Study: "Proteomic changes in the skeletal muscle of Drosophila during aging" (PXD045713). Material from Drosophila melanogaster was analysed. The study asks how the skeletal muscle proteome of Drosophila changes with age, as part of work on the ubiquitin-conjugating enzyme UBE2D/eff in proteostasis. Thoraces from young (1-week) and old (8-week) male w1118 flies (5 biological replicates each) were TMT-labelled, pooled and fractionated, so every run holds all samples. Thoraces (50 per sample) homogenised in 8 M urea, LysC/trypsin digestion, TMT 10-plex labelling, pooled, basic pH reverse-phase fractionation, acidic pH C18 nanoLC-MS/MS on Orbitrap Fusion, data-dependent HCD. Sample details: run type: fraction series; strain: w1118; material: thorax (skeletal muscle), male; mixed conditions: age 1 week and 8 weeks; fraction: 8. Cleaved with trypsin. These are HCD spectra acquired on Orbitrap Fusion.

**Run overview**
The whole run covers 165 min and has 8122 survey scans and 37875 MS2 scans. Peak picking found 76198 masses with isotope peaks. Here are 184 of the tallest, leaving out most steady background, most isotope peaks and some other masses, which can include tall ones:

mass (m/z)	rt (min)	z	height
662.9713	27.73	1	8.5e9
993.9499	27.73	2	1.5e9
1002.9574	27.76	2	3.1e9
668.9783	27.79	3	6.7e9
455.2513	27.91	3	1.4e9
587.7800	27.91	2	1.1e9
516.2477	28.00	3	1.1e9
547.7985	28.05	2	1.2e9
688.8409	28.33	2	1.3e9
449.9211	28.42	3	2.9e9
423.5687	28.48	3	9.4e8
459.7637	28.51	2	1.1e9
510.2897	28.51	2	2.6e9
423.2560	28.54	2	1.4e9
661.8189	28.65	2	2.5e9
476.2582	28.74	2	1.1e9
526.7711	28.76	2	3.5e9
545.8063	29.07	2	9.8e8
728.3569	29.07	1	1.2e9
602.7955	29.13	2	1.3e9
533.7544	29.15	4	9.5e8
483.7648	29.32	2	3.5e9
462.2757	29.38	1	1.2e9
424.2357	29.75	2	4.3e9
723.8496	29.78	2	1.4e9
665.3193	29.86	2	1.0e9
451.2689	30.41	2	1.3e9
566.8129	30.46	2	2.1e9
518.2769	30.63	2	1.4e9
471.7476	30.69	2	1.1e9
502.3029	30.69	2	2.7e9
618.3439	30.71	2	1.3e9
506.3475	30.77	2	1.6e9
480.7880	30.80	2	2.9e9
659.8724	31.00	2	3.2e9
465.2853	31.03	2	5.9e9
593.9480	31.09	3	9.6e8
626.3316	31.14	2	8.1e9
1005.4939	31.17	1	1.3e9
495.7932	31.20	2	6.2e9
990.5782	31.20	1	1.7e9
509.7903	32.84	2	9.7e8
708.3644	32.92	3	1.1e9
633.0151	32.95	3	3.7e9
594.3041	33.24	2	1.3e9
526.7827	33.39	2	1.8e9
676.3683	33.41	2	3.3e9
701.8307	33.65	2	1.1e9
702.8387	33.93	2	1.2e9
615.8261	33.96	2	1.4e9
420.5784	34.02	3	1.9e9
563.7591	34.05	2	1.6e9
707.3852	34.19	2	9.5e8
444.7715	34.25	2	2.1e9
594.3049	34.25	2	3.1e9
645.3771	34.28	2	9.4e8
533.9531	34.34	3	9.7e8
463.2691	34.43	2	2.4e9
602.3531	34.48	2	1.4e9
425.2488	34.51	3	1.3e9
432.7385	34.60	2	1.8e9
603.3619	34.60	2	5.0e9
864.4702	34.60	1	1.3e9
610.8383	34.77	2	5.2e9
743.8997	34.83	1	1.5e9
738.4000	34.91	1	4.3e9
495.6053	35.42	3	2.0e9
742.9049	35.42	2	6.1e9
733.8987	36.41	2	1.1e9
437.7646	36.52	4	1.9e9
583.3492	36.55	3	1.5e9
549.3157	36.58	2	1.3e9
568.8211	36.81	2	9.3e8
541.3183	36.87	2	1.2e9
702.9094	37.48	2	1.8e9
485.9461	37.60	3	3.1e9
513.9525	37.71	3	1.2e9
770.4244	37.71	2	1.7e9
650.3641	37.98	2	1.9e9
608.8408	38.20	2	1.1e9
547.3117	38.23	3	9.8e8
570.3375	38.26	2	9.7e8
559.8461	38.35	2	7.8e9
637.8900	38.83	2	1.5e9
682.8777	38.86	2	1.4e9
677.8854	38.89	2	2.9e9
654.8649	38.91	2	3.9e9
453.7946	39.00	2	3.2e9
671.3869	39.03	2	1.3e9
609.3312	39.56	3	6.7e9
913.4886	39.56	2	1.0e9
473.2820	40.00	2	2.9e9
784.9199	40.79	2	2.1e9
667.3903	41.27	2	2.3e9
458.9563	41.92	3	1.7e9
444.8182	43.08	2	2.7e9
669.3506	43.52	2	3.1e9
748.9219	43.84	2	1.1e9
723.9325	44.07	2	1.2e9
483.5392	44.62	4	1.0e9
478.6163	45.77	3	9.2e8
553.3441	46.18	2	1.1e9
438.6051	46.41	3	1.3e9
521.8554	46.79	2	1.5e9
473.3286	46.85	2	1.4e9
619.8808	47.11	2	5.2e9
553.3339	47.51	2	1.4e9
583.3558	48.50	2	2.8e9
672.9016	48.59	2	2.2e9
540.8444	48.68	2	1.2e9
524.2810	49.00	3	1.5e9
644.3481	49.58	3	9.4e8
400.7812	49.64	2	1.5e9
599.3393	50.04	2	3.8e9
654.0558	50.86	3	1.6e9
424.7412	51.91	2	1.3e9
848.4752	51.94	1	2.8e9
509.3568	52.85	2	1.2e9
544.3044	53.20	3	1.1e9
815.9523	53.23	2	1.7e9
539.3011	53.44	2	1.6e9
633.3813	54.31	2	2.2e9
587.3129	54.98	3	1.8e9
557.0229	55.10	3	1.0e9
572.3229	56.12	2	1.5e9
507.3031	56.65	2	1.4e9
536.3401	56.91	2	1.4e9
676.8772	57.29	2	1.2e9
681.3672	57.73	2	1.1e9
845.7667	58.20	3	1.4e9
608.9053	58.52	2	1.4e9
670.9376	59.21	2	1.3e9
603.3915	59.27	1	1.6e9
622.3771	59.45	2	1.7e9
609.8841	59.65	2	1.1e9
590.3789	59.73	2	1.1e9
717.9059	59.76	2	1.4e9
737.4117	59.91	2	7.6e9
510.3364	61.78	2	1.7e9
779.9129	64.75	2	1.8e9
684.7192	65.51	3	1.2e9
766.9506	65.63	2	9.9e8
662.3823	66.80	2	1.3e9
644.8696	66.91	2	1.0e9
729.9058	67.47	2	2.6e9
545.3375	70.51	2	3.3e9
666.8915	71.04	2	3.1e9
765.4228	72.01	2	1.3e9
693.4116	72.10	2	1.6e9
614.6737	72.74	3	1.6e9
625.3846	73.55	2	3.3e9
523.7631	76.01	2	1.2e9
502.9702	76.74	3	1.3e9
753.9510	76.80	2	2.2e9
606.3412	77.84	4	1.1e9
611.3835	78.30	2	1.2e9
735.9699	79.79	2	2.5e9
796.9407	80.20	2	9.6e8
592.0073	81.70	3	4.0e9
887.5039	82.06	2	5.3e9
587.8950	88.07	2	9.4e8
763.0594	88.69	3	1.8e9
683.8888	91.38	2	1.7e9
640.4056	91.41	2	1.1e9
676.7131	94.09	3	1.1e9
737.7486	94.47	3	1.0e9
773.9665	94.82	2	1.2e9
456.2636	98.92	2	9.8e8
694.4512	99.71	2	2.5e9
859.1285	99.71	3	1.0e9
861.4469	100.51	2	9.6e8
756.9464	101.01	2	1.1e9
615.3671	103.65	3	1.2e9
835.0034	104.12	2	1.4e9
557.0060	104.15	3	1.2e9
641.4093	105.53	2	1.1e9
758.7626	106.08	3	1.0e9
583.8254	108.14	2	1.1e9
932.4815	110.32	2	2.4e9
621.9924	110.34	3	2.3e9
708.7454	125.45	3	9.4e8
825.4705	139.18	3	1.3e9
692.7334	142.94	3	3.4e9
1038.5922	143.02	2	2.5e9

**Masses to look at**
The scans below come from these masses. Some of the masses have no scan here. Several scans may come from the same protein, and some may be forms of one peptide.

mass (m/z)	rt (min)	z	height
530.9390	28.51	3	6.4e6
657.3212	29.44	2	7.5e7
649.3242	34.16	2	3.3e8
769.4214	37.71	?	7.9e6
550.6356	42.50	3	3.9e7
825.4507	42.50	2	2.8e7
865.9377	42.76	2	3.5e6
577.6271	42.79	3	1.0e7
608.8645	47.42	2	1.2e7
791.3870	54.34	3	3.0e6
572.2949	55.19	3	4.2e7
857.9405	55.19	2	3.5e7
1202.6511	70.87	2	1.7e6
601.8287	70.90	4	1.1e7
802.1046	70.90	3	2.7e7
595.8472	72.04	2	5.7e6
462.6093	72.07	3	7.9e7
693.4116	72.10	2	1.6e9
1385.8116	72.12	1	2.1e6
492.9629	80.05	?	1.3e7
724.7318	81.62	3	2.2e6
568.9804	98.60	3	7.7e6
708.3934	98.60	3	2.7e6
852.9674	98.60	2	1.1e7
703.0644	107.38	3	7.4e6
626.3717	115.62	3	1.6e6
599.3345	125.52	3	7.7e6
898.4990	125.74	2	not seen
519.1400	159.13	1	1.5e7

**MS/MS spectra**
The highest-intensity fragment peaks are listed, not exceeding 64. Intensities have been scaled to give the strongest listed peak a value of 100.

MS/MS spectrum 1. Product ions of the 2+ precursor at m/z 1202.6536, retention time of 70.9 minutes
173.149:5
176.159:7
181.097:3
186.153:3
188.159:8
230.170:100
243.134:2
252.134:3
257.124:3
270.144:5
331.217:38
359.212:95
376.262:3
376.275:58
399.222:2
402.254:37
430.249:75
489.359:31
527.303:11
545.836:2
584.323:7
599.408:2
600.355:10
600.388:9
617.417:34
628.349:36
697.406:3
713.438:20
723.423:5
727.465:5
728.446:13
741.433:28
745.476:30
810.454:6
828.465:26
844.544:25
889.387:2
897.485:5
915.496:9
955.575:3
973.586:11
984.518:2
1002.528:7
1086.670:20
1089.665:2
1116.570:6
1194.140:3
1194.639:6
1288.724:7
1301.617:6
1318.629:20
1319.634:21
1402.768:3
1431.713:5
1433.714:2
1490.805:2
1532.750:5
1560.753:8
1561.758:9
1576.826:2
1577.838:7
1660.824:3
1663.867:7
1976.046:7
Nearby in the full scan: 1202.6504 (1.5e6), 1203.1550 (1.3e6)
Top hit: (tmt)-EAPTLSSSNSDLEVQQLK(tmt) (near certain)
Source protein: Stromal interaction molecule homolog (Stim, P83094)
Peak identities:
230.170 tag ion
243.134 int(LE)
252.134 int(APT-18)
257.124 int(QQ)
270.144 int(APT)
331.217 a1
359.212 b1
376.275 y1
399.222 int(PTLS)
402.254 a2
430.249 b2
489.359 y2
527.303 b3
599.408 y3-18
600.355 a4
600.388 y3-17
617.417 y3
628.349 b4
713.438 a5
723.423 b5-18
727.465 y4-18
728.446 y4-17
741.433 b5
745.476 y4
810.454 b6-18
828.465 b6
844.544 y5
897.485 b7-18
915.496 b7
955.575 y6-18
973.586 y6
984.518 b8-18
1002.528 b8
1086.670 y7
1116.570 b9
1194.140 prec-17^2
1194.639 prec-17^2 iso1
1288.724 y9
1318.629 b11
1319.634 b11 iso1
1402.768 y10
1431.713 b12
1560.753 b13
1561.758 b13 iso1
1576.826 y12
1663.867 y13

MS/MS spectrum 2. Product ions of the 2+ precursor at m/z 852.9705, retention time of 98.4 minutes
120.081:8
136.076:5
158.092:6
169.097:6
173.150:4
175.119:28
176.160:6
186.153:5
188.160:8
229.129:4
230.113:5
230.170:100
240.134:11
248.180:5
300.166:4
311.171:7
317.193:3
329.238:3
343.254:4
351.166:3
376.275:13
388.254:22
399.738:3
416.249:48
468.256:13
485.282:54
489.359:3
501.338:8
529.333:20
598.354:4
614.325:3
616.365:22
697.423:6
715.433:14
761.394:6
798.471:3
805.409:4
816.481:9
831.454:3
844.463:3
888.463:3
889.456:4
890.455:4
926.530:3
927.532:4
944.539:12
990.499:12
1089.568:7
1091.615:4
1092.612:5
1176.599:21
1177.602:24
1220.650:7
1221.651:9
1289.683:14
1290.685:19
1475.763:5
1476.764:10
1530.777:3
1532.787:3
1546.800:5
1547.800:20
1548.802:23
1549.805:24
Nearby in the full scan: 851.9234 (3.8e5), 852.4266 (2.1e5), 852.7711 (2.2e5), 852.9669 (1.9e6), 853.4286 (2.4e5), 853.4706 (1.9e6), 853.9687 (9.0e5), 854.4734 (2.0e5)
Top hit: (tmt)-WISVTQFEPAAAR (near certain)
Source protein: Aminopeptidase (Dmel\CG11951, Q9VAM2)
Peak identities:
120.081 F immonium
158.092 y1-17
169.097 int(PA)
175.119 y1
229.129 y2-17
230.113 int(TQ)
230.170 tag ion
240.134 int(PAA)
300.166 y3-17
311.171 int(PAAA)
317.193 y3
388.254 a1
416.249 b1
468.256 y5-17
485.282 y5
501.338 a2
529.333 b2
598.354 b3-18
614.325 y6
616.365 b3
697.423 b4-18
715.433 b4
761.394 y7
798.471 b5-18
816.481 b5
889.456 y8
890.455 y8 iso1
926.530 b6-18
927.532 b6-18 iso1
944.539 b6
990.499 y9
1089.568 y10
1091.615 b7
1092.612 b7 iso1
1176.599 y11
1177.602 y11 iso1
1220.650 b8
1221.651 b8 iso1
1289.683 y12
1290.685 y12 iso1

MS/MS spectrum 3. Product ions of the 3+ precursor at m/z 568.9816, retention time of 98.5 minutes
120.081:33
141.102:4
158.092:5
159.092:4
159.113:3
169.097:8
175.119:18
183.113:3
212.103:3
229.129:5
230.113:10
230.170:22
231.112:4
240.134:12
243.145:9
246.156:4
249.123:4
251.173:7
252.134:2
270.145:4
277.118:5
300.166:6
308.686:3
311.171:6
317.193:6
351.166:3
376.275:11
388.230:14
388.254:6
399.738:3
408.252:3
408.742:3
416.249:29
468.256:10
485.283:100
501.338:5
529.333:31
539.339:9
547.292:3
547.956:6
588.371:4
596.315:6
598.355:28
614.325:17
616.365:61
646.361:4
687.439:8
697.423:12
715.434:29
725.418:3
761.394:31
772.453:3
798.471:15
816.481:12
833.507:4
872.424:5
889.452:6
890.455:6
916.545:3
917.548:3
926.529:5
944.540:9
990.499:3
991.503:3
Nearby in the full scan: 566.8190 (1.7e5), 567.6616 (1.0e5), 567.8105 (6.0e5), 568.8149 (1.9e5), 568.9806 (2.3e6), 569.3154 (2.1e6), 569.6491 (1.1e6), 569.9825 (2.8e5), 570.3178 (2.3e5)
Same neutral mass as scan 2, at another charge and at about the same time. The peaks in common include that scan's b6, y1, y3, y5, y6, y7, y8 and y9.
Top hit: (tmt)-WISVTQFEPAAAR (near certain)
Source protein: Aminopeptidase (Dmel\CG11951, Q9VAM2)
Peak identities:
120.081 F immonium
141.102 int(PA-28)
158.092 y1-17
159.092 W immonium
169.097 int(PA)
175.119 y1
212.103 int(TQ-18)
229.129 y2-17
230.113 int(TQ)
230.170 tag ion
240.134 int(PAA)
243.145 y5^2
246.156 y2
249.123 int(FE-28)
277.118 int(FE)
300.166 y3-17
311.171 int(PAAA)
317.193 y3
388.230 y4
388.254 a1
416.249 b1
468.256 y5-17
485.283 y5
501.338 a2
529.333 b2
588.371 a3
596.315 y6-18
598.355 b3-18
614.325 y6
616.365 b3
687.439 a4
697.423 b4-18
715.434 b4
761.394 y7
798.471 b5-18
816.481 b5
872.424 y8-17
889.452 y8
890.455 y8 iso1
916.545 a6
917.548 a6 iso1
926.529 b6-18
944.540 b6
990.499 y9
991.503 y9 iso1

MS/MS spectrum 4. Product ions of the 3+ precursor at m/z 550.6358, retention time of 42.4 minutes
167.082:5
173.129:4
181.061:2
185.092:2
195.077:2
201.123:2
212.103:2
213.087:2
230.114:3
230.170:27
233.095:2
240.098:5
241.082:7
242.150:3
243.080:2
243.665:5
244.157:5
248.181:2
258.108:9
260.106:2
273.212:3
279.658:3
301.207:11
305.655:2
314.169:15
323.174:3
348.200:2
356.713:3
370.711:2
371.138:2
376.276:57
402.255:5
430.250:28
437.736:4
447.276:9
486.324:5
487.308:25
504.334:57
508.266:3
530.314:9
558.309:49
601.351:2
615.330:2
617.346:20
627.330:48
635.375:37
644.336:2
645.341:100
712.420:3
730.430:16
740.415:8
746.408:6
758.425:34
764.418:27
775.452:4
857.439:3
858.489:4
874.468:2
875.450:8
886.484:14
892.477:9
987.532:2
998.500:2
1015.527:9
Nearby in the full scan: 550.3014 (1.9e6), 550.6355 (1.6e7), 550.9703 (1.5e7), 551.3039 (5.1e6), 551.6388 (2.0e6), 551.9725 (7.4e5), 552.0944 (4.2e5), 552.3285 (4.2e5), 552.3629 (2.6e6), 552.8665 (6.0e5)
Top hit: (tmt)-AEQSLQEMQK(tmt) (near certain)
Source protein: Stromal interaction molecule homolog (Stim, P83094)
Peak identities:
173.129 int(SL-28)
201.123 int(SL)
230.114 int(EQ-28)
230.170 tag ion
240.098 int(EQ-18)
242.150 int(LQ)
244.157 y2-17^2
258.108 int(EQ)
260.106 int(MQ)
273.212 a1
301.207 b1
376.276 y1
402.255 a2
430.250 b2
437.736 y5-18^2
486.324 y2-18
487.308 y2-17
504.334 y2
530.314 a3
558.309 b3
617.346 a4
627.330 b4-18
635.375 y3
645.341 b4
730.430 a5
740.415 b5-18
746.408 y4-18
758.425 b5
764.418 y4
858.489 a6
874.468 y5-18
875.450 y5-17
886.484 b6
892.477 y5
987.532 a7
998.500 b7-17
1015.527 b7

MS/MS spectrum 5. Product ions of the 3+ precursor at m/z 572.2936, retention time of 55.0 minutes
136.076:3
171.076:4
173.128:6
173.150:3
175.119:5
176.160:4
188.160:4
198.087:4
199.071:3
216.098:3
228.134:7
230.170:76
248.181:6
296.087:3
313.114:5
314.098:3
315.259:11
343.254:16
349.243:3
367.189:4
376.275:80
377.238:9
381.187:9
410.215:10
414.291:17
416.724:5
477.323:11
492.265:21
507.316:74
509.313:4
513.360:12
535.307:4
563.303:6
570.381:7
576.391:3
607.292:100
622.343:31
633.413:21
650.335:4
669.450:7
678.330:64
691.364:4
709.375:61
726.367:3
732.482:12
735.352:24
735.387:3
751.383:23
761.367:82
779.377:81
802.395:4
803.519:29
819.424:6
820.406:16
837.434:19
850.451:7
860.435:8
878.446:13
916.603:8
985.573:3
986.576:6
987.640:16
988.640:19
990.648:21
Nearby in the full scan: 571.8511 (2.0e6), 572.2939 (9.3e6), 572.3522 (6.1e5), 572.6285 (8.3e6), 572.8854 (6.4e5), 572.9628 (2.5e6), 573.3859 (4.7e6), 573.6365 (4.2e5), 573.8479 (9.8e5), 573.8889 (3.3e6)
Top hit: (tmt)-FDDATVQSDMK(tmt) (near certain)
Source protein: Heat shock 70 kDa protein cognate 1 (Hsc70-1, P29843)
Peak identities:
198.087 int(QS-18)
216.098 int(QS)
228.134 int(VQ)
230.170 tag ion
349.243 a1
376.275 y1
377.238 b1
410.215 y5-18^2
492.265 b2
507.316 y2
607.292 b3
622.343 y3
650.335 a4
678.330 b4
691.364 y4-18
709.375 y4
751.383 a5
761.367 b5-18
779.377 b5
819.424 y5-18
820.406 y5-17
837.434 y5
850.451 a6
860.435 b6-18
878.446 b6

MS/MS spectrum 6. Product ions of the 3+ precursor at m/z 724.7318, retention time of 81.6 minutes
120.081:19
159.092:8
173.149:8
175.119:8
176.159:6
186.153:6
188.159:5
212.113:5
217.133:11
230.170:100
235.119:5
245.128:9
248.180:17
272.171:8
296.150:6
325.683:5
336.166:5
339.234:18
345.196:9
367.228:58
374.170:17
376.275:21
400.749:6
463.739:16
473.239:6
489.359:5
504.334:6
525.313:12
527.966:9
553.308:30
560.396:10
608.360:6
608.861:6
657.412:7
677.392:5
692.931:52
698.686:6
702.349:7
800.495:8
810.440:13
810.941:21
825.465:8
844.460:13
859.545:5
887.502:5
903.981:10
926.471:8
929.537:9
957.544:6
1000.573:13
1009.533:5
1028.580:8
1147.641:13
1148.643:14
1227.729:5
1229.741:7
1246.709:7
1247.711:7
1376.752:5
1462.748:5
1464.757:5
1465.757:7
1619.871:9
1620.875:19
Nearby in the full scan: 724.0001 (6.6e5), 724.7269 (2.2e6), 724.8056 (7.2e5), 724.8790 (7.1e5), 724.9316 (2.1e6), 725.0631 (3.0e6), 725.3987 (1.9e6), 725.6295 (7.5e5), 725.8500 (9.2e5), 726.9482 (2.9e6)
Top hit: (tmt)-HWPFEVFAENGK(tmt)PR (near certain)
Source protein: Heat shock 70 kDa protein cognate 1 (Hsc70-1, P29843)
Peak identities:
120.081 F immonium
159.092 W immonium
175.119 y1
230.170 tag ion
272.171 y2
325.683 b3^2
339.234 a1
367.228 b1
374.170 int(PFE)
400.749 y5^2
463.739 b5^2
473.239 int(PFEV)
525.313 a2
553.308 b2
800.495 y5
810.440 y12^2
810.941 y12^2 iso1
926.471 b5
929.537 y6
1000.573 y7
1147.641 y8
1148.643 y8 iso1
1246.709 y9
1247.711 y9 iso1
1619.871 y12

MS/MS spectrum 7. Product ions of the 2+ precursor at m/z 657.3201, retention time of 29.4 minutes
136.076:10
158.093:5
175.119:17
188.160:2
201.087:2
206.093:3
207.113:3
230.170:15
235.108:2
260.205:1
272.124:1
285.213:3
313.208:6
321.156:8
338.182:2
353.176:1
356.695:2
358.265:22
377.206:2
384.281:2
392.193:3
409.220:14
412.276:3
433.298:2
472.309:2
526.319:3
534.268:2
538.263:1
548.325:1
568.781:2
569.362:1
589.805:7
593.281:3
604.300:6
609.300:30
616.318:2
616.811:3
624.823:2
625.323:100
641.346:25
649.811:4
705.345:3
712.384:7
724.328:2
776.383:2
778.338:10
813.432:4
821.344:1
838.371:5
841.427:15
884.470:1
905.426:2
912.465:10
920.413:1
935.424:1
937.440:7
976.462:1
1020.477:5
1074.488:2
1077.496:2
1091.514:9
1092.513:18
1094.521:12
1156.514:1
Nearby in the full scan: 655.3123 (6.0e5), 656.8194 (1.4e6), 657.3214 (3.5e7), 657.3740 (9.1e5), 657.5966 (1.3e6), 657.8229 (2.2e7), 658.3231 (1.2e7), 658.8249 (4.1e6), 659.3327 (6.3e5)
Top hit: (tmt)-M(ox)VNDAEAYR (near certain)
Source protein: Heat shock 70 kDa protein cognate 1 (Hsc70-1, P29843)
Peak identities:
136.076 Y immonium
158.093 y1-17
175.119 y1
230.170 tag ion
272.124 int(AEA)
321.156 y2-17
338.182 y2
377.206 b1
392.193 y3-17
409.220 y3
412.276 b2-64
526.319 b3-64
538.263 y4
609.300 y5
625.323 prec-64^2
641.346 b4-64
705.345 b4
712.384 b5-64
724.328 y6
776.383 b5
821.344 y7-17
838.371 y7
841.427 b6-64
905.426 b6
912.465 b7-64
920.413 y8-17
937.440 y8
976.462 b7

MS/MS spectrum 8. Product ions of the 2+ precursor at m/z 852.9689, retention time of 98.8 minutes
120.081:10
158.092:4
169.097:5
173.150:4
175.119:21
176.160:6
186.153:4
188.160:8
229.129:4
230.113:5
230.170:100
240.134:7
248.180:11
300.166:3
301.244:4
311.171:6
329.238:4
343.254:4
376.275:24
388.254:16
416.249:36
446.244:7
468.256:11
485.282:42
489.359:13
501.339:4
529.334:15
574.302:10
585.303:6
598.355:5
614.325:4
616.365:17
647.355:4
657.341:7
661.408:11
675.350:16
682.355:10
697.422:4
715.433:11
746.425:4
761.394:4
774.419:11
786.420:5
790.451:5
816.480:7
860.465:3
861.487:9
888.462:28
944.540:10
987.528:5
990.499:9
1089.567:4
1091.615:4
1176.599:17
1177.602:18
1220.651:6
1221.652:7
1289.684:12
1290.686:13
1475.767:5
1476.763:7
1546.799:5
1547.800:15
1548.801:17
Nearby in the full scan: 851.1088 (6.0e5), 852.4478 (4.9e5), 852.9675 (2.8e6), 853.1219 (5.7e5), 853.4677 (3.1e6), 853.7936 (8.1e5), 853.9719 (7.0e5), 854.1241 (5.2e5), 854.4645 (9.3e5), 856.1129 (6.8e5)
The same neutral mass as scan 3, in a different charge state and at about the same time. Recurring here: scan 3's b4, b5, b6, y1, y5, y6, y7 and y9.
Top hit: (tmt)-WISVTQFEPAAAR (near certain)
Source protein: Aminopeptidase (Dmel\CG11951, Q9VAM2)
Peak identities:
120.081 F immonium
158.092 y1-17
175.119 y1
229.129 y2-17
230.170 tag ion
240.134 int(PAA)
300.166 y3-17
311.171 int(PAAA)
388.254 a1
416.249 b1
468.256 y5-17
485.282 y5
501.339 a2
529.334 b2
598.355 b3-18
614.325 y6
616.365 b3
697.422 b4-18
715.433 b4
761.394 y7
816.480 b5
944.540 b6
990.499 y9
1089.567 y10
1091.615 b7
1176.599 y11
1177.602 y11 iso1
1220.651 b8
1221.652 b8 iso1
1289.684 y12
1290.686 y12 iso1

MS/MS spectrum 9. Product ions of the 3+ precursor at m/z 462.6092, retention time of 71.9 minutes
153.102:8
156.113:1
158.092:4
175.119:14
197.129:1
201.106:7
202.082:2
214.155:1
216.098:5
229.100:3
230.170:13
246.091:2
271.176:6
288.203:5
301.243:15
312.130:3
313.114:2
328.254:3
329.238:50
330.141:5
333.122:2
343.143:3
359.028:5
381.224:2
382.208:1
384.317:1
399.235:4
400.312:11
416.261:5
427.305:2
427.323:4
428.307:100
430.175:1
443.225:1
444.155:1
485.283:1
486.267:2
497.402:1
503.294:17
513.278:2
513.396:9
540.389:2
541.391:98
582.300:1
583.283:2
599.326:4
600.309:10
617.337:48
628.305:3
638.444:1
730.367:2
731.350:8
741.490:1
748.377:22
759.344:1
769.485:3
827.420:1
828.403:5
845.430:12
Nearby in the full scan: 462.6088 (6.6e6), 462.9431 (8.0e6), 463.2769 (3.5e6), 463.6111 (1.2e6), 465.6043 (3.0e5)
Top hit: (tmt)-VVLPMNSQIR (near certain)
Source protein: Cytochrome c oxidase subunit 2 (mt:CoII, P00408)
Peak identities:
158.092 y1-17
175.119 y1
201.106 int(PM-28)
202.082 int(NS)
216.098 int(SQ)
229.100 int(PM)
230.170 tag ion
246.091 int(MN)
271.176 y2-17
288.203 y2
301.243 a1
312.130 int(NSQ-18)
329.238 b1
330.141 int(NSQ)
333.122 int(MNS)
343.143 int(PMN)
399.235 y3-17
400.312 a2
416.261 y3
428.307 b2
430.175 int(PMNS)
443.225 int(NSQI)
485.283 y4-18
486.267 y4-17
503.294 y4
513.396 a3
541.391 b3
599.326 y5-18
600.309 y5-17
617.337 y5
638.444 b4
730.367 y6-18
731.350 y6-17
741.490 a5
748.377 y6
769.485 b5
827.420 y7-18
828.403 y7-17
845.430 y7

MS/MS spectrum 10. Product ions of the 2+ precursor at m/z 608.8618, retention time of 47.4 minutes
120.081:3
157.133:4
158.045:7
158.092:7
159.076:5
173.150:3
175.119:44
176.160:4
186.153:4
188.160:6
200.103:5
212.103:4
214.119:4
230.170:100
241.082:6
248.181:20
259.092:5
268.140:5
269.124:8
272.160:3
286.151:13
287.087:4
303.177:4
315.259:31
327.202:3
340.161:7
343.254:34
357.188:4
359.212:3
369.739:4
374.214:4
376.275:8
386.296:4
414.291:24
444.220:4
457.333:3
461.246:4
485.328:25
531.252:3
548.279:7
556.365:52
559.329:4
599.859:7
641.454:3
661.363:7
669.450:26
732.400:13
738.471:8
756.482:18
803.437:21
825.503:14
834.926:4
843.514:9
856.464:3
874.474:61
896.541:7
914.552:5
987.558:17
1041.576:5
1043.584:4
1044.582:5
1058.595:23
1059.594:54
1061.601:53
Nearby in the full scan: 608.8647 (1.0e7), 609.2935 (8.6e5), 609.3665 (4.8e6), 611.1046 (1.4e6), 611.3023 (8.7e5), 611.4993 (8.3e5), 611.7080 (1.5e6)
Top hit: (tmt)-IAAALSSAQR (near certain)
Source protein: Junctophilin (jp, Q966S5)
Peak identities:
158.092 y1-17
159.076 int(SA)
175.119 y1
200.103 int(AQ)
214.119 int(AAA)
230.170 tag ion
272.160 int(ALS)
286.151 y2-17
303.177 y2
315.259 a1
327.202 int(AAAL)
343.254 b1
357.188 y3-17
374.214 y3
386.296 a2
414.291 b2
444.220 y4-17
457.333 a3
461.246 y4
485.328 b3
531.252 y5-17
548.279 y5
556.365 b4
599.859 prec-18^2
641.454 a5
661.363 y6
669.450 b5
732.400 y7
738.471 b6-18
756.482 b6
803.437 y8
825.503 b7-18
843.514 b7
856.464 y9-18
874.474 y9
896.541 b8-18
914.552 b8

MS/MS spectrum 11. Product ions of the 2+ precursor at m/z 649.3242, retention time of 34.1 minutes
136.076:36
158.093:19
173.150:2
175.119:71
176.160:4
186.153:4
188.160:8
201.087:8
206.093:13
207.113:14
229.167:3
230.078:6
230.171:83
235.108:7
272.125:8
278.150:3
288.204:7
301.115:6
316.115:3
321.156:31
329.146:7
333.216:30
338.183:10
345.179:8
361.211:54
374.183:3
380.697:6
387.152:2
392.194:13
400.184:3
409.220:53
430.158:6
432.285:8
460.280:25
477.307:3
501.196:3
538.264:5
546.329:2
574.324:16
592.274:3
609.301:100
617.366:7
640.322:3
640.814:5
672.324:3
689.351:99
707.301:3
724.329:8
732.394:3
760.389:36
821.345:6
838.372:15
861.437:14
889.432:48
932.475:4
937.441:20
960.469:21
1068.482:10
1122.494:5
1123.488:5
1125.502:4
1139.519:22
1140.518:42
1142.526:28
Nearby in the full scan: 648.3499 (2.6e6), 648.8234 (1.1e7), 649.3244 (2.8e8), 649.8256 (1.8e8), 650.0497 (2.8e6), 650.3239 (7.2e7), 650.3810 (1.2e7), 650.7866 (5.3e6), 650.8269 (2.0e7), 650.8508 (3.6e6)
Compared with scan 7, this peptide measures about 15.99 Da lighter. Shared peaks include that scan's y1, y2, y3, y4, y5, y6, y7 and y8. Moved by the same mass: scan 7's b1 to 361.211, b4 to 689.351, b5 to 760.389, b6 to 889.432, b7 to 960.469.
Top hit: (tmt)-MVNDAEAYR (near certain)
Source protein: Heat shock 70 kDa protein cognate 1 (Hsc70-1, P29843)
Peak identities:
136.076 Y immonium
158.093 y1-17
175.119 y1
201.087 int(AE)
207.113 int(AY-28)
230.078 int(ND)
230.171 tag ion
235.108 int(AY)
272.125 int(AEA)
301.115 int(NDA)
316.115 int(DAE)
321.156 y2-17
329.146 int(VND)
333.216 a1
338.183 y2
361.211 b1
387.152 int(DAEA)
392.194 y3-17
400.184 int(VNDA)
409.220 y3
430.158 int(NDAE)
432.285 a2
460.280 b2
538.264 y4
546.329 a3
574.324 b3
592.274 y5-17
609.301 y5
640.322 prec-18^2
640.814 prec-17^2
672.324 b4-17
689.351 b4
707.301 y6-17
724.329 y6
732.394 a5
760.389 b5
821.345 y7-17
838.372 y7
861.437 a6
889.432 b6
932.475 a7
937.441 y8
960.469 b7

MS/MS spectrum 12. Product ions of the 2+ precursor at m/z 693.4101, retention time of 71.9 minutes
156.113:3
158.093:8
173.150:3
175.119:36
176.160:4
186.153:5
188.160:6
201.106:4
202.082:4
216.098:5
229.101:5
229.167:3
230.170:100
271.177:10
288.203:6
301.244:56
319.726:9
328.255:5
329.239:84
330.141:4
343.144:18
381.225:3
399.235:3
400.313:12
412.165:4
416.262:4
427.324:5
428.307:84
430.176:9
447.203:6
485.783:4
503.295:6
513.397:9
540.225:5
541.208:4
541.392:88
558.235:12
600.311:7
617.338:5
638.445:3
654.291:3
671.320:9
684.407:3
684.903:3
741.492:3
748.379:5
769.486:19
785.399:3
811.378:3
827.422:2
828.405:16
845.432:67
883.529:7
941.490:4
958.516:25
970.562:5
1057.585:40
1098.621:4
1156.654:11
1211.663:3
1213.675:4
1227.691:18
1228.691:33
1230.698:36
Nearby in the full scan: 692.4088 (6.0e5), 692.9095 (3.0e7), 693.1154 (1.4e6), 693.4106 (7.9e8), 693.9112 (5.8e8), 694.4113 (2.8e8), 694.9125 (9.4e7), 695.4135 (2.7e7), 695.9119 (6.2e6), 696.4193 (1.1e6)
The same neutral mass as scan 9, in a different charge state and at about the same time. The peaks in common include that scan's b5, y1, y2, y3, y4, y5, y6 and y7.
Top hit: (tmt)-VVLPMNSQIR (near certain)
Source protein: Cytochrome c oxidase subunit 2 (mt:CoII, P00408)
Peak identities:
158.093 y1-17
175.119 y1
201.106 int(PM-28)
202.082 int(NS)
216.098 int(SQ)
229.101 int(PM)
230.170 tag ion
271.177 y2-17
288.203 y2
301.244 a1
329.239 b1
330.141 int(NSQ)
343.144 int(PMN)
399.235 y3-17
400.313 a2
416.262 y3
428.307 b2
430.176 int(PMNS)
503.295 y4
513.397 a3
541.392 b3
558.235 int(PMNSQ)
600.311 y5-17
617.338 y5
638.445 b4
671.320 int(PMNSQI)
684.407 prec-18^2
684.903 prec-17^2
741.492 a5
748.379 y6
769.486 b5
827.422 y7-18
828.405 y7-17
845.432 y7
883.529 b6
941.490 y8-17
958.516 y8
970.562 b7
1057.585 y9
1098.621 b8

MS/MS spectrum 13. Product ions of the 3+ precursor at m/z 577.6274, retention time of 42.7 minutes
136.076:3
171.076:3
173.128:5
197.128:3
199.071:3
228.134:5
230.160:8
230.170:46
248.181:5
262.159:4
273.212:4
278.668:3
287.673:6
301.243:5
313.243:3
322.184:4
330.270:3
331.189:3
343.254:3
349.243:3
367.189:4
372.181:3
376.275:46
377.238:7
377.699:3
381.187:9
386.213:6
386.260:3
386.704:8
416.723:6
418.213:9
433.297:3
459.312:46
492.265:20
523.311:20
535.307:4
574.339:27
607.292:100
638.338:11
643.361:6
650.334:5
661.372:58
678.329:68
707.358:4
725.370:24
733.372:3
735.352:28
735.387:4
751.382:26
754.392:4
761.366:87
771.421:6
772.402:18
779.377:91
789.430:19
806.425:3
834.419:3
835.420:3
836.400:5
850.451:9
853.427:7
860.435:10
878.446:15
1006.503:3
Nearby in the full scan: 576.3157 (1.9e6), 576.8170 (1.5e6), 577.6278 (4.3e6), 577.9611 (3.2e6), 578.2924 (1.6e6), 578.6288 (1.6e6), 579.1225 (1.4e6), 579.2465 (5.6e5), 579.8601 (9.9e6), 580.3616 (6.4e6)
Compared with scan 5, the neutral mass is about 16.00 Da heavier. Recurring here: scan 5's b1, b2, b3, b4, b5, b6 and y1. Shifted by that mass: that scan's y2 to 523.311, y3 to 638.338, y4 to 725.370, y5 to 853.427.
Top hit: (tmt)-FDDATVQSDM(ox)K(tmt) (near certain)
Source protein: Heat shock 70 kDa protein cognate 1 (Hsc70-1, P29843)
Peak identities:
228.134 int(VQ)
230.160 y2-64^2
230.170 tag ion
262.159 y2^2
349.243 a1
376.275 y1
377.238 b1
418.213 y5-18^2
459.312 y2-64
492.265 b2
523.311 y2
574.339 y3-64
607.292 b3
638.338 y3
650.334 a4
661.372 y4-64
678.329 b4
707.358 y4-18
725.370 y4
751.382 a5
761.366 b5-18
779.377 b5
789.430 y5-64
835.420 y5-18
836.400 y5-17
850.451 a6
853.427 y5
860.435 b6-18
878.446 b6
1006.503 b7

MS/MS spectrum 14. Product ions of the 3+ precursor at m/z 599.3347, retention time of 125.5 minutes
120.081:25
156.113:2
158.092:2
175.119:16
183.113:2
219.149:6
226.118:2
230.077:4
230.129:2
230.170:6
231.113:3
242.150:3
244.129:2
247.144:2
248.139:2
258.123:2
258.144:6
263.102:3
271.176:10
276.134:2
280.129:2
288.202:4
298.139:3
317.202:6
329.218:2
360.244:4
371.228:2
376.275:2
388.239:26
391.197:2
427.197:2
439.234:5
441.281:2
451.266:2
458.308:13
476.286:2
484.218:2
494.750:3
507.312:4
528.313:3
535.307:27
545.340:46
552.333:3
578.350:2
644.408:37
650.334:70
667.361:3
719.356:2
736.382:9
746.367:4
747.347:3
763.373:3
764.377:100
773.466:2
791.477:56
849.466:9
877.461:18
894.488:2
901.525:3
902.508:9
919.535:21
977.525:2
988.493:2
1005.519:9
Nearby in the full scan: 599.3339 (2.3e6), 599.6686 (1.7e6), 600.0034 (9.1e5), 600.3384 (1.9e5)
Top hit: (tmt)-SAFDNLQFVSGILR (near certain)
Source protein: Aminopeptidase (Dmel\CG11951, Q9VAM2)
Peak identities:
120.081 F immonium
158.092 y1-17
175.119 y1
219.149 int(FV-28)
226.118 int(VSG-18)
230.077 int(DN)
230.170 tag ion
242.150 int(LQ)
244.129 int(VSG)
247.144 int(FV)
248.139 int(QF-28)
258.144 int(SGI)
263.102 int(FD)
271.176 y2-17
276.134 int(QF)
288.202 y2
317.202 b1
360.244 a2
371.228 int(SGIL)
388.239 b2
391.197 int(FVSG)
441.281 y4-17
451.266 y8-18^2
458.308 y4
507.312 a3
528.313 y5-17
535.307 b3
545.340 y5
644.408 y6
650.334 b4
736.382 a5
746.367 b5-18
747.347 b5-17
764.377 b5
773.466 y7-18
791.477 y7
849.466 a6
877.461 b6
901.525 y8-18
902.508 y8-17
919.535 y8
977.525 a7
988.493 b7-17
1005.519 b7

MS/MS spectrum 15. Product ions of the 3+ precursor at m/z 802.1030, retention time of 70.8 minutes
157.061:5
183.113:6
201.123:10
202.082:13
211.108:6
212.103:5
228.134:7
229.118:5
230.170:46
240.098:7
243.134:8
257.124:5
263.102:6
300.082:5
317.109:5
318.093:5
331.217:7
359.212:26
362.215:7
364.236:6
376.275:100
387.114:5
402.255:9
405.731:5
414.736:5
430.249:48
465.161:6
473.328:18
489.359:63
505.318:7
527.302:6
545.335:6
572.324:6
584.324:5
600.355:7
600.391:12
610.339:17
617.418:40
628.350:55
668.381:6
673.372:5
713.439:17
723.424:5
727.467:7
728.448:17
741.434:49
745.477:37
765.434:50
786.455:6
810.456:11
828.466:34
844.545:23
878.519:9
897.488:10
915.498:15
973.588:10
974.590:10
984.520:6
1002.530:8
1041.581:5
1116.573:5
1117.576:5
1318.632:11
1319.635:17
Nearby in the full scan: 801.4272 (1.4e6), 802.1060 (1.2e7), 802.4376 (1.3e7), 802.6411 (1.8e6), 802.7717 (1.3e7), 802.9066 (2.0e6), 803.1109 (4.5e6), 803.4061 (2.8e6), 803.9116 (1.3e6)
Same neutral mass as scan 1, in a different charge state and at about the same time. The peaks in common include that scan's b9, b11, y1, y2, y3, y4, y5 and y6.
Top hit: (tmt)-EAPTLSSSNSDLEVQQLK(tmt) (near certain)
Source protein: Stromal interaction molecule homolog (Stim, P83094)
Peak identities:
183.113 int(LS-18)
201.123 int(LS)
202.082 int(SN)
228.134 int(VQ)
229.118 int(DL)
230.170 tag ion
243.134 int(LE)
257.124 int(QQ)
317.109 int(NSD)
331.217 a1
359.212 b1
376.275 y1
402.255 a2
430.249 b2
489.359 y2
527.302 b3
600.355 a4
600.391 y3-17
610.339 b4-18
617.418 y3
628.350 b4
713.439 a5
723.424 b5-18
727.467 y4-18
728.448 y4-17
741.434 b5
745.477 y4
810.456 b6-18
828.466 b6
844.545 y5
897.488 b7-18
915.498 b7
973.588 y6
974.590 y6 iso1
984.520 b8-18
1002.530 b8
1116.573 b9
1117.576 b9 iso1
1318.632 b11
1319.635 b11 iso1

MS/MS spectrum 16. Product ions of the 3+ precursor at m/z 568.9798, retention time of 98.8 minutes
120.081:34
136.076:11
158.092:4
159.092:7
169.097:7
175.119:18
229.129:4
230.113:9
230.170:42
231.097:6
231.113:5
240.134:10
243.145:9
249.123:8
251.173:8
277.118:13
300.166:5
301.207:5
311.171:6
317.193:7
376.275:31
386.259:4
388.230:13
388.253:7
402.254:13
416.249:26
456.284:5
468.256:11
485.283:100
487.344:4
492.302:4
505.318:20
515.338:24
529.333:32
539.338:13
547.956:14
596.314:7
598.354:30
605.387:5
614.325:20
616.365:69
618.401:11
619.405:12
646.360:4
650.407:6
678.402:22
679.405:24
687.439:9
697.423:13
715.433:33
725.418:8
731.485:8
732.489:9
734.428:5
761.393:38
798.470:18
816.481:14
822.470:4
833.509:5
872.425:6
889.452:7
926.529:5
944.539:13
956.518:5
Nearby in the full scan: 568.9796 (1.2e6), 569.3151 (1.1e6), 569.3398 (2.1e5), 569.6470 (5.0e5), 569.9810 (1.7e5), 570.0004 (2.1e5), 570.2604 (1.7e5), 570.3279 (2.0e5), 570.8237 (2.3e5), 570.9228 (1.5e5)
Same precursor as scan 3 and at about the same time. Recurring here: that scan's y1, y3, y4, y5, y5^2, y6, y7 and y8.
Top hit: (tmt)-WISVTQFEPAAAR (near certain)
Source protein: Aminopeptidase (Dmel\CG11951, Q9VAM2)
Peak identities:
120.081 F immonium
158.092 y1-17
159.092 W immonium
169.097 int(PA)
175.119 y1
229.129 y2-17
230.113 int(TQ)
230.170 tag ion
240.134 int(PAA)
243.145 y5^2
249.123 int(FE-28)
277.118 int(FE)
300.166 y3-17
311.171 int(PAAA)
317.193 y3
388.230 y4
388.253 a1
416.249 b1
468.256 y5-17
485.283 y5
529.333 b2
596.314 y6-18
598.354 b3-18
614.325 y6
616.365 b3
687.439 a4
697.423 b4-18
715.433 b4
761.393 y7
798.470 b5-18
816.481 b5
872.425 y8-17
889.452 y8
926.529 b6-18
944.539 b6

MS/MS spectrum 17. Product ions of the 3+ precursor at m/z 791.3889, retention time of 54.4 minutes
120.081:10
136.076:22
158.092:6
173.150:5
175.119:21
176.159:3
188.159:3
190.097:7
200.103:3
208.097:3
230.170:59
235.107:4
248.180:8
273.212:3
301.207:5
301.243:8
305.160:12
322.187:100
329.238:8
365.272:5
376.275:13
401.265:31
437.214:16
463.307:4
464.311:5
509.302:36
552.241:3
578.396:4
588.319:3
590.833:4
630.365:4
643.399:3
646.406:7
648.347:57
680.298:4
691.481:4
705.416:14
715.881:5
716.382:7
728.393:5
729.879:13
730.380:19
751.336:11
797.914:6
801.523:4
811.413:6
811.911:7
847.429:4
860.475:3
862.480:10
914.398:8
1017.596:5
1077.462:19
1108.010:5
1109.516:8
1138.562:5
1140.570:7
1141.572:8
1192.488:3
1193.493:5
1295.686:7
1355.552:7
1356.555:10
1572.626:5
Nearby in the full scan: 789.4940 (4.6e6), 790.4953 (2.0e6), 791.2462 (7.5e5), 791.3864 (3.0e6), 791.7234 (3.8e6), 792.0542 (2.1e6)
Top hit: (tmt)-VK(tmt)DTDYDYYAQDDFR (near certain)
Source protein: protein-glutamine gamma-glutamyltransferase (Tg, Q9VLU2)
Peak identities:
120.081 F immonium
136.076 Y immonium
158.092 y1-17
175.119 y1
200.103 int(AQ)
230.170 tag ion
235.107 int(YA)
301.243 a1
305.160 y2-17
322.187 y2
329.238 b1
401.265 b3^2
437.214 y3
509.302 b5^2
552.241 y4
590.833 b6^2
648.347 b7^2
680.298 y5
729.879 b8^2
730.380 b8^2 iso1
751.336 y6
801.523 b3
811.413 b9^2
811.911 b9^2 iso1
914.398 y7
1017.596 b5
1077.462 y8
1192.488 y9
1193.493 y9 iso1
1295.686 b7
1355.552 y10
1356.555 y10 iso1

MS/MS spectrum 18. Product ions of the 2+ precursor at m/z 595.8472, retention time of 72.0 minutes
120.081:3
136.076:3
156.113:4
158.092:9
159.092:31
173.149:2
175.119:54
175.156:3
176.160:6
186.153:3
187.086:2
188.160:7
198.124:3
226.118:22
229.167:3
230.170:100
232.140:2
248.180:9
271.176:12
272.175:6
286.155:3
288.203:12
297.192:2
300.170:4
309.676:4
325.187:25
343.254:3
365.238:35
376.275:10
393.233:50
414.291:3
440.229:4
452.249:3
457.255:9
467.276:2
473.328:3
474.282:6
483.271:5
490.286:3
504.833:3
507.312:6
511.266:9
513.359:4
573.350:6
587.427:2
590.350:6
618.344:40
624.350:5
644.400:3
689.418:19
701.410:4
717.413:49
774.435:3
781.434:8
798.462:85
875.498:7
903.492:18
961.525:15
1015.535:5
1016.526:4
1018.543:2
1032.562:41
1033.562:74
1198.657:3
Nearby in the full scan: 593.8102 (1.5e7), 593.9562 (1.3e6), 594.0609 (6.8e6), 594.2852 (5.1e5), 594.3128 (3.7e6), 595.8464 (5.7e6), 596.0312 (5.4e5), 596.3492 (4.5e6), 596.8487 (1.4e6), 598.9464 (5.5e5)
Top hit: (tmt)-YPQVWLR (near certain)
Source protein: EG:BACR7A4.9 protein (EG:BACR7A4.9, Q9NF72)
Peak identities:
136.076 Y immonium
158.092 y1-17
159.092 W immonium
175.119 y1
198.124 int(PQ-28)
226.118 int(PQ)
230.170 tag ion
271.176 y2-17
272.175 int(WL-28)
286.155 int(VW)
288.203 y2
300.170 int(WL)
325.187 int(PQV)
365.238 a1
393.233 b1
457.255 y3-17
474.282 y3
490.286 b2
511.266 int(PQVW)
573.350 y4
590.350 a3
618.344 b3
624.350 int(PQVWL)
689.418 a4
701.410 y5
717.413 b4
781.434 y6-17
798.462 y6
875.498 a5
903.492 b5

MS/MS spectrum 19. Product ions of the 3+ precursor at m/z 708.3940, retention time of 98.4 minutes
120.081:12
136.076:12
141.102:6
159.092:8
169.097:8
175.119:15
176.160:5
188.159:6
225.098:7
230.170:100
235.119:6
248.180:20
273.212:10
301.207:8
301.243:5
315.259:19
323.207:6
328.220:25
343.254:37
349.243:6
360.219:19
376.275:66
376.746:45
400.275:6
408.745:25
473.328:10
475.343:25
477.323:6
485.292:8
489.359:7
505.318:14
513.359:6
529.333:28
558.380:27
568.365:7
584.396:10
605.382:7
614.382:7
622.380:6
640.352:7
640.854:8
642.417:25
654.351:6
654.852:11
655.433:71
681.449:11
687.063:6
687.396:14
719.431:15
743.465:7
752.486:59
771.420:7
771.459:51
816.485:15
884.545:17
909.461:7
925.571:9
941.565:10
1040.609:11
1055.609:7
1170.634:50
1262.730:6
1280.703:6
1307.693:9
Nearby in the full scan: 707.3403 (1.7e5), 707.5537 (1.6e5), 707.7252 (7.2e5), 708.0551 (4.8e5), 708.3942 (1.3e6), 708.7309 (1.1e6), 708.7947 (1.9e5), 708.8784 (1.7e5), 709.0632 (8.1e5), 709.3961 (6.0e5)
Top hit: (tmt)-LWLELGNDHPPM(ox)VK(tmt) (near certain)
Source protein: peptide chain release factor N(5)-glutamine methyltransferase (HemK1, Q95R65)
Peak identities:
159.092 W immonium
230.170 tag ion
315.259 a1
328.220 y4-64^2
343.254 b1
360.219 y4^2
376.275 y1
376.746 y5-64^2
408.745 y5^2
475.343 y2
529.333 b2
558.380 y3-64
622.380 y3
642.417 b3
654.351 b9^2
655.433 y4-64
687.063 prec-64^3
719.431 y4
743.465 a4
752.486 y5-64
771.459 b4
816.485 y5
884.545 b5
941.565 b6
1055.609 b7
1170.634 b8
1307.693 b9

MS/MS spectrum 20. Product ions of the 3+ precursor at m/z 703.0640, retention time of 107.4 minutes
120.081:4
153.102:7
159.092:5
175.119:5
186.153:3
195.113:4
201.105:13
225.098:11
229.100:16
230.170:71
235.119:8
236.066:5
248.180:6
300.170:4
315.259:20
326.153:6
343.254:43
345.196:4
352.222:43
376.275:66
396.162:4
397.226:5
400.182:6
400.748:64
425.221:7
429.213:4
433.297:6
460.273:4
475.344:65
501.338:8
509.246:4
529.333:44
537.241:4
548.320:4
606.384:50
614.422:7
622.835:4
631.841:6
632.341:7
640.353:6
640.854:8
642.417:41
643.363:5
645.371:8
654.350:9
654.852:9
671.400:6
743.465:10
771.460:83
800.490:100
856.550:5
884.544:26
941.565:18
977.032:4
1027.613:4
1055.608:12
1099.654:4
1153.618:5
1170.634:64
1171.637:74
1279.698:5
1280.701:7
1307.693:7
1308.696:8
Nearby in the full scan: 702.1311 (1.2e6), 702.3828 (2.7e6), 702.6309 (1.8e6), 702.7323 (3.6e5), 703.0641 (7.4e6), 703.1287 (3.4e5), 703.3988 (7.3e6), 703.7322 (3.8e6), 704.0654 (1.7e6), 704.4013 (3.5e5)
Relative to scan 19, the neutral mass is about 15.99 Da lighter. Shared peaks include scan 19's b5, b6, b7, b8, b9, b9^2, y1 and y2. Moved by the same mass, divided by the ion's charge: that scan's y3 to 606.384, y4^2 to 352.222, y5 to 800.490, y5^2 to 400.748.
Top hit: (tmt)-LWLELGNDHPPMVK(tmt) (near certain)
Source protein: peptide chain release factor N(5)-glutamine methyltransferase (HemK1, Q95R65)
Peak identities:
159.092 W immonium
195.113 int(PP)
201.105 int(PM-28)
229.100 int(PM)
230.170 tag ion
235.119 int(HP)
300.170 int(WL)
315.259 a1
326.153 int(PPM)
343.254 b1
352.222 y4^2
376.275 y1
400.182 int(LGND)
400.748 y5^2
425.221 int(PPMV)
429.213 int(WLE)
475.344 y2
501.338 a2
529.333 b2
606.384 y3
614.422 a3
642.417 b3
654.350 b9^2
654.852 b9^2 iso1
743.465 a4
771.460 b4
800.490 y5
856.550 a5
884.544 b5
941.565 b6
1027.613 a7
1055.608 b7
1153.618 b8-17
1170.634 b8
1171.637 b8 iso1
1279.698 a9
1280.701 a9 iso1
1307.693 b9
1308.696 b9 iso1

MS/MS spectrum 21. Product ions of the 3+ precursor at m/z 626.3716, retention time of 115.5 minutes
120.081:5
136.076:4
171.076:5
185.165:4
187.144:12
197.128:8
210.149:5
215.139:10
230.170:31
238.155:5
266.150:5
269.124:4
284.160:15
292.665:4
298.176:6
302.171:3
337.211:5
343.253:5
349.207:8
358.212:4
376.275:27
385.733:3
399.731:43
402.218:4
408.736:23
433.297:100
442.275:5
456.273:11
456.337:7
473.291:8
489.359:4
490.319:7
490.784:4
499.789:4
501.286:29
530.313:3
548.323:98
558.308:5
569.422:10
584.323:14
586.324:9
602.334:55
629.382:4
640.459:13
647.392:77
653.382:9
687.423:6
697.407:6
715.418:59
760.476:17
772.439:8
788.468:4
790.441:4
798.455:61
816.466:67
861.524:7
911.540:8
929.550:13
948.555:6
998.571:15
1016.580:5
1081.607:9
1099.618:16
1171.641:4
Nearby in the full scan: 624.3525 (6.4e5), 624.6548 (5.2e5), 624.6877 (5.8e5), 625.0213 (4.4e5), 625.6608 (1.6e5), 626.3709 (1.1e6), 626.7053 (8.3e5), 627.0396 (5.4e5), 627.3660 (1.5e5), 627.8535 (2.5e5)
Top hit: (tmt)-DGVTLTLSTLVDGK(tmt) (near certain)
Source protein: Voltage-dependent anion-selective channel (porin, Q94920)
Peak identities:
187.144 int(TL-28)
197.128 int(TL-18)
215.139 int(TL)
230.170 tag ion
266.150 y3-17^2
284.160 int(TLS-18)
302.171 int(TLS)
376.275 y1
402.218 b2
433.297 y2
473.291 a3
501.286 b3
530.313 y3-18
548.323 y3
584.323 b4-18
602.334 b4
629.382 y4-18
647.392 y4
687.423 a5
697.407 b5-18
715.418 b5
760.476 y5
788.468 a6
798.455 b6-18
816.466 b6
861.524 y6
911.540 b7-18
929.550 b7
948.555 y7
998.571 b8-18
1016.580 b8
1099.618 b9-18

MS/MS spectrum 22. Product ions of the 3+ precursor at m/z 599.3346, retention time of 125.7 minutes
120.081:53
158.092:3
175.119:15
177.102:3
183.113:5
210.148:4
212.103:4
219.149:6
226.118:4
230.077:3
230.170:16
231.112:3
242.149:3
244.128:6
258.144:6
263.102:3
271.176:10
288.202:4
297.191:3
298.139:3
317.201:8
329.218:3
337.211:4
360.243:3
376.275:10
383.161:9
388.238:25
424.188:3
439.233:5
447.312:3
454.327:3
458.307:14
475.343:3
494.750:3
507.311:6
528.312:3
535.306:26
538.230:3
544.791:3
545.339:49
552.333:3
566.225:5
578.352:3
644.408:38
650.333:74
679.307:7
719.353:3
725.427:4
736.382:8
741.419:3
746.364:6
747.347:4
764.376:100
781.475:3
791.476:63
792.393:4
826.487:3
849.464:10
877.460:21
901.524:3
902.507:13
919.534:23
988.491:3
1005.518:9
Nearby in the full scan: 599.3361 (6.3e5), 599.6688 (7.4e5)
Same precursor as scan 14 and at about the same time. Recurring here: scan 14's b7, y1, y2, y4, y5, y6, y7 and y8.
Top hit: (tmt)-SAFDNLQFVSGILR (near certain)
Source protein: Aminopeptidase (Dmel\CG11951, Q9VAM2)
Peak identities:
120.081 F immonium
158.092 y1-17
175.119 y1
226.118 int(VSG-18)
230.077 int(DN)
230.170 tag ion
242.149 int(LQ)
244.128 int(VSG)
258.144 int(SGI)
263.102 int(FD)
271.176 y2-17
288.202 y2
317.201 b1
360.243 a2
388.238 b2
458.307 y4
507.311 a3
528.312 y5-17
535.306 b3
545.339 y5
644.408 y6
650.333 b4
736.382 a5
746.364 b5-18
747.347 b5-17
764.376 b5
791.476 y7
849.464 a6
877.460 b6
901.524 y8-18
902.507 y8-17
919.534 y8
988.491 b7-17
1005.518 b7

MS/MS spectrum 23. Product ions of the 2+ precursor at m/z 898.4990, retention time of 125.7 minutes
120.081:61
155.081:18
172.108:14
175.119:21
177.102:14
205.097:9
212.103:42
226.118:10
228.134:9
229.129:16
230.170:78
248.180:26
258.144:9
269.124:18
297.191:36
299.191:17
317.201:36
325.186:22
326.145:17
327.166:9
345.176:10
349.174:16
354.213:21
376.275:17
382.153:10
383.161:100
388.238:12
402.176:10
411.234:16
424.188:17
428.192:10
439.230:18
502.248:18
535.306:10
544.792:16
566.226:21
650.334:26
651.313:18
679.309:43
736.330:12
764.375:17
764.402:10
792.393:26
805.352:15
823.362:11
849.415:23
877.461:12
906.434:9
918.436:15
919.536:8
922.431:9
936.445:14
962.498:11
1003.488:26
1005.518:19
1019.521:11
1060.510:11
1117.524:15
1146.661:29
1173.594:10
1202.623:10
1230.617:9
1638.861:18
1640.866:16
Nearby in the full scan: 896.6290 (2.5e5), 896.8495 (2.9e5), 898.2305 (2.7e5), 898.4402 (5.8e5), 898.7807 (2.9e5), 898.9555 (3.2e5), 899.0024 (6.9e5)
Same neutral mass as scan 14, in a different charge state and at about the same time. Shared peaks include that scan's b2, b3, b4, b5, b6, b7, y1 and y8.
Top hit: (tmt)-SAFDNLQFVSGILR (near certain)
Source protein: Aminopeptidase (Dmel\CG11951, Q9VAM2)
Peak identities:
120.081 F immonium
175.119 y1
230.170 tag ion
317.201 b1
388.238 b2
535.306 b3
650.334 b4
764.375 b5
877.461 b6
919.536 y8
1005.518 b7
1146.661 y10

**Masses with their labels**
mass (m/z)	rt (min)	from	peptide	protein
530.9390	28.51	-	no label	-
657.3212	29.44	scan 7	(tmt)-M(ox)VNDAEAYR	Hsc70-1
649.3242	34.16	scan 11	(tmt)-MVNDAEAYR	Hsc70-1
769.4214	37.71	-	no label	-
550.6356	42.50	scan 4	(tmt)-AEQSLQEMQK(tmt)	Stim
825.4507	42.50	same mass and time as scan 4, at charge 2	(tmt)-AEQSLQEMQK(tmt)	Stim
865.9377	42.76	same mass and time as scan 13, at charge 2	(tmt)-FDDATVQSDM(ox)K(tmt)	Hsc70-1
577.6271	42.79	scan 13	(tmt)-FDDATVQSDM(ox)K(tmt)	Hsc70-1
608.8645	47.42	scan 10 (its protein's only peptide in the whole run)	(tmt)-IAAALSSAQR	Junctophilin (Q966S5) (rests on one peptide)
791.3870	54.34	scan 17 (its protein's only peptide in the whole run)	(tmt)-VK(tmt)DTDYDYYAQDDFR	protein-glutamine gamma-glutamyltransferase (Q9VLU2) (rests on one peptide)
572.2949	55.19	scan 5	(tmt)-FDDATVQSDMK(tmt)	Hsc70-1
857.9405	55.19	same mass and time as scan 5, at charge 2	(tmt)-FDDATVQSDMK(tmt)	Hsc70-1
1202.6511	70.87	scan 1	(tmt)-EAPTLSSSNSDLEVQQLK(tmt)	Stim
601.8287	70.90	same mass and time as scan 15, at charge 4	(tmt)-EAPTLSSSNSDLEVQQLK(tmt)	Stim
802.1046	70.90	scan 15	(tmt)-EAPTLSSSNSDLEVQQLK(tmt)	Stim
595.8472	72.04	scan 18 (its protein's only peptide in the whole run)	(tmt)-YPQVWLR	EG:BACR7A4.9 (rests on one peptide)
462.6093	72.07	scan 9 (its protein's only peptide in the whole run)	(tmt)-VVLPMNSQIR	mt:CoII (rests on one peptide)
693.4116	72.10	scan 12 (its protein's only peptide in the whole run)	(tmt)-VVLPMNSQIR	mt:CoII (rests on one peptide)
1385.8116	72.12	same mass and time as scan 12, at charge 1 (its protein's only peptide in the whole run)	(tmt)-VVLPMNSQIR	mt:CoII (rests on one peptide)
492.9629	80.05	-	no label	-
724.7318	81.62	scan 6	(tmt)-HWPFEVFAENGK(tmt)PR	Hsc70-1
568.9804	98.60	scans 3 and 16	(tmt)-WISVTQFEPAAAR	Aminopeptidase (Q9VAM2)
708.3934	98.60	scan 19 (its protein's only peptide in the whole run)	(tmt)-LWLELGNDHPPM(ox)VK(tmt)	HemK1 (rests on one peptide)
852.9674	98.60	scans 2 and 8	(tmt)-WISVTQFEPAAAR	Aminopeptidase (Q9VAM2)
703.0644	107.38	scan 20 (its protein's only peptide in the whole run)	(tmt)-LWLELGNDHPPMVK(tmt)	HemK1 (rests on one peptide)
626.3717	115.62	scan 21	(tmt)-DGVTLTLSTLVDGK(tmt)	porin
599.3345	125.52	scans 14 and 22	(tmt)-SAFDNLQFVSGILR	Aminopeptidase (Q9VAM2)
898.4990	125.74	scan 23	(tmt)-SAFDNLQFVSGILR	Aminopeptidase (Q9VAM2)
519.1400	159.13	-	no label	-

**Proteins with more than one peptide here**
- Scans 1, 4 and 15: 2 peptides of Stromal interaction molecule homolog (Stim, P83094). These scans cover residues 334-343 and 368-385 of its 570 residues.
- Scans 2, 3, 8, 14, 16, 22 and 23: 2 peptides of Aminopeptidase (Dmel\CG11951, Q9VAM2). These scans cover residues 156-168 and 653-666 of its 924 residues.
- Scans 5, 6, 7, 11 and 13: 3 peptides of Heat shock 70 kDa protein cognate 1 (Hsc70-1, P29843). These scans cover residues 78-102 and 518-526 of its 641 residues.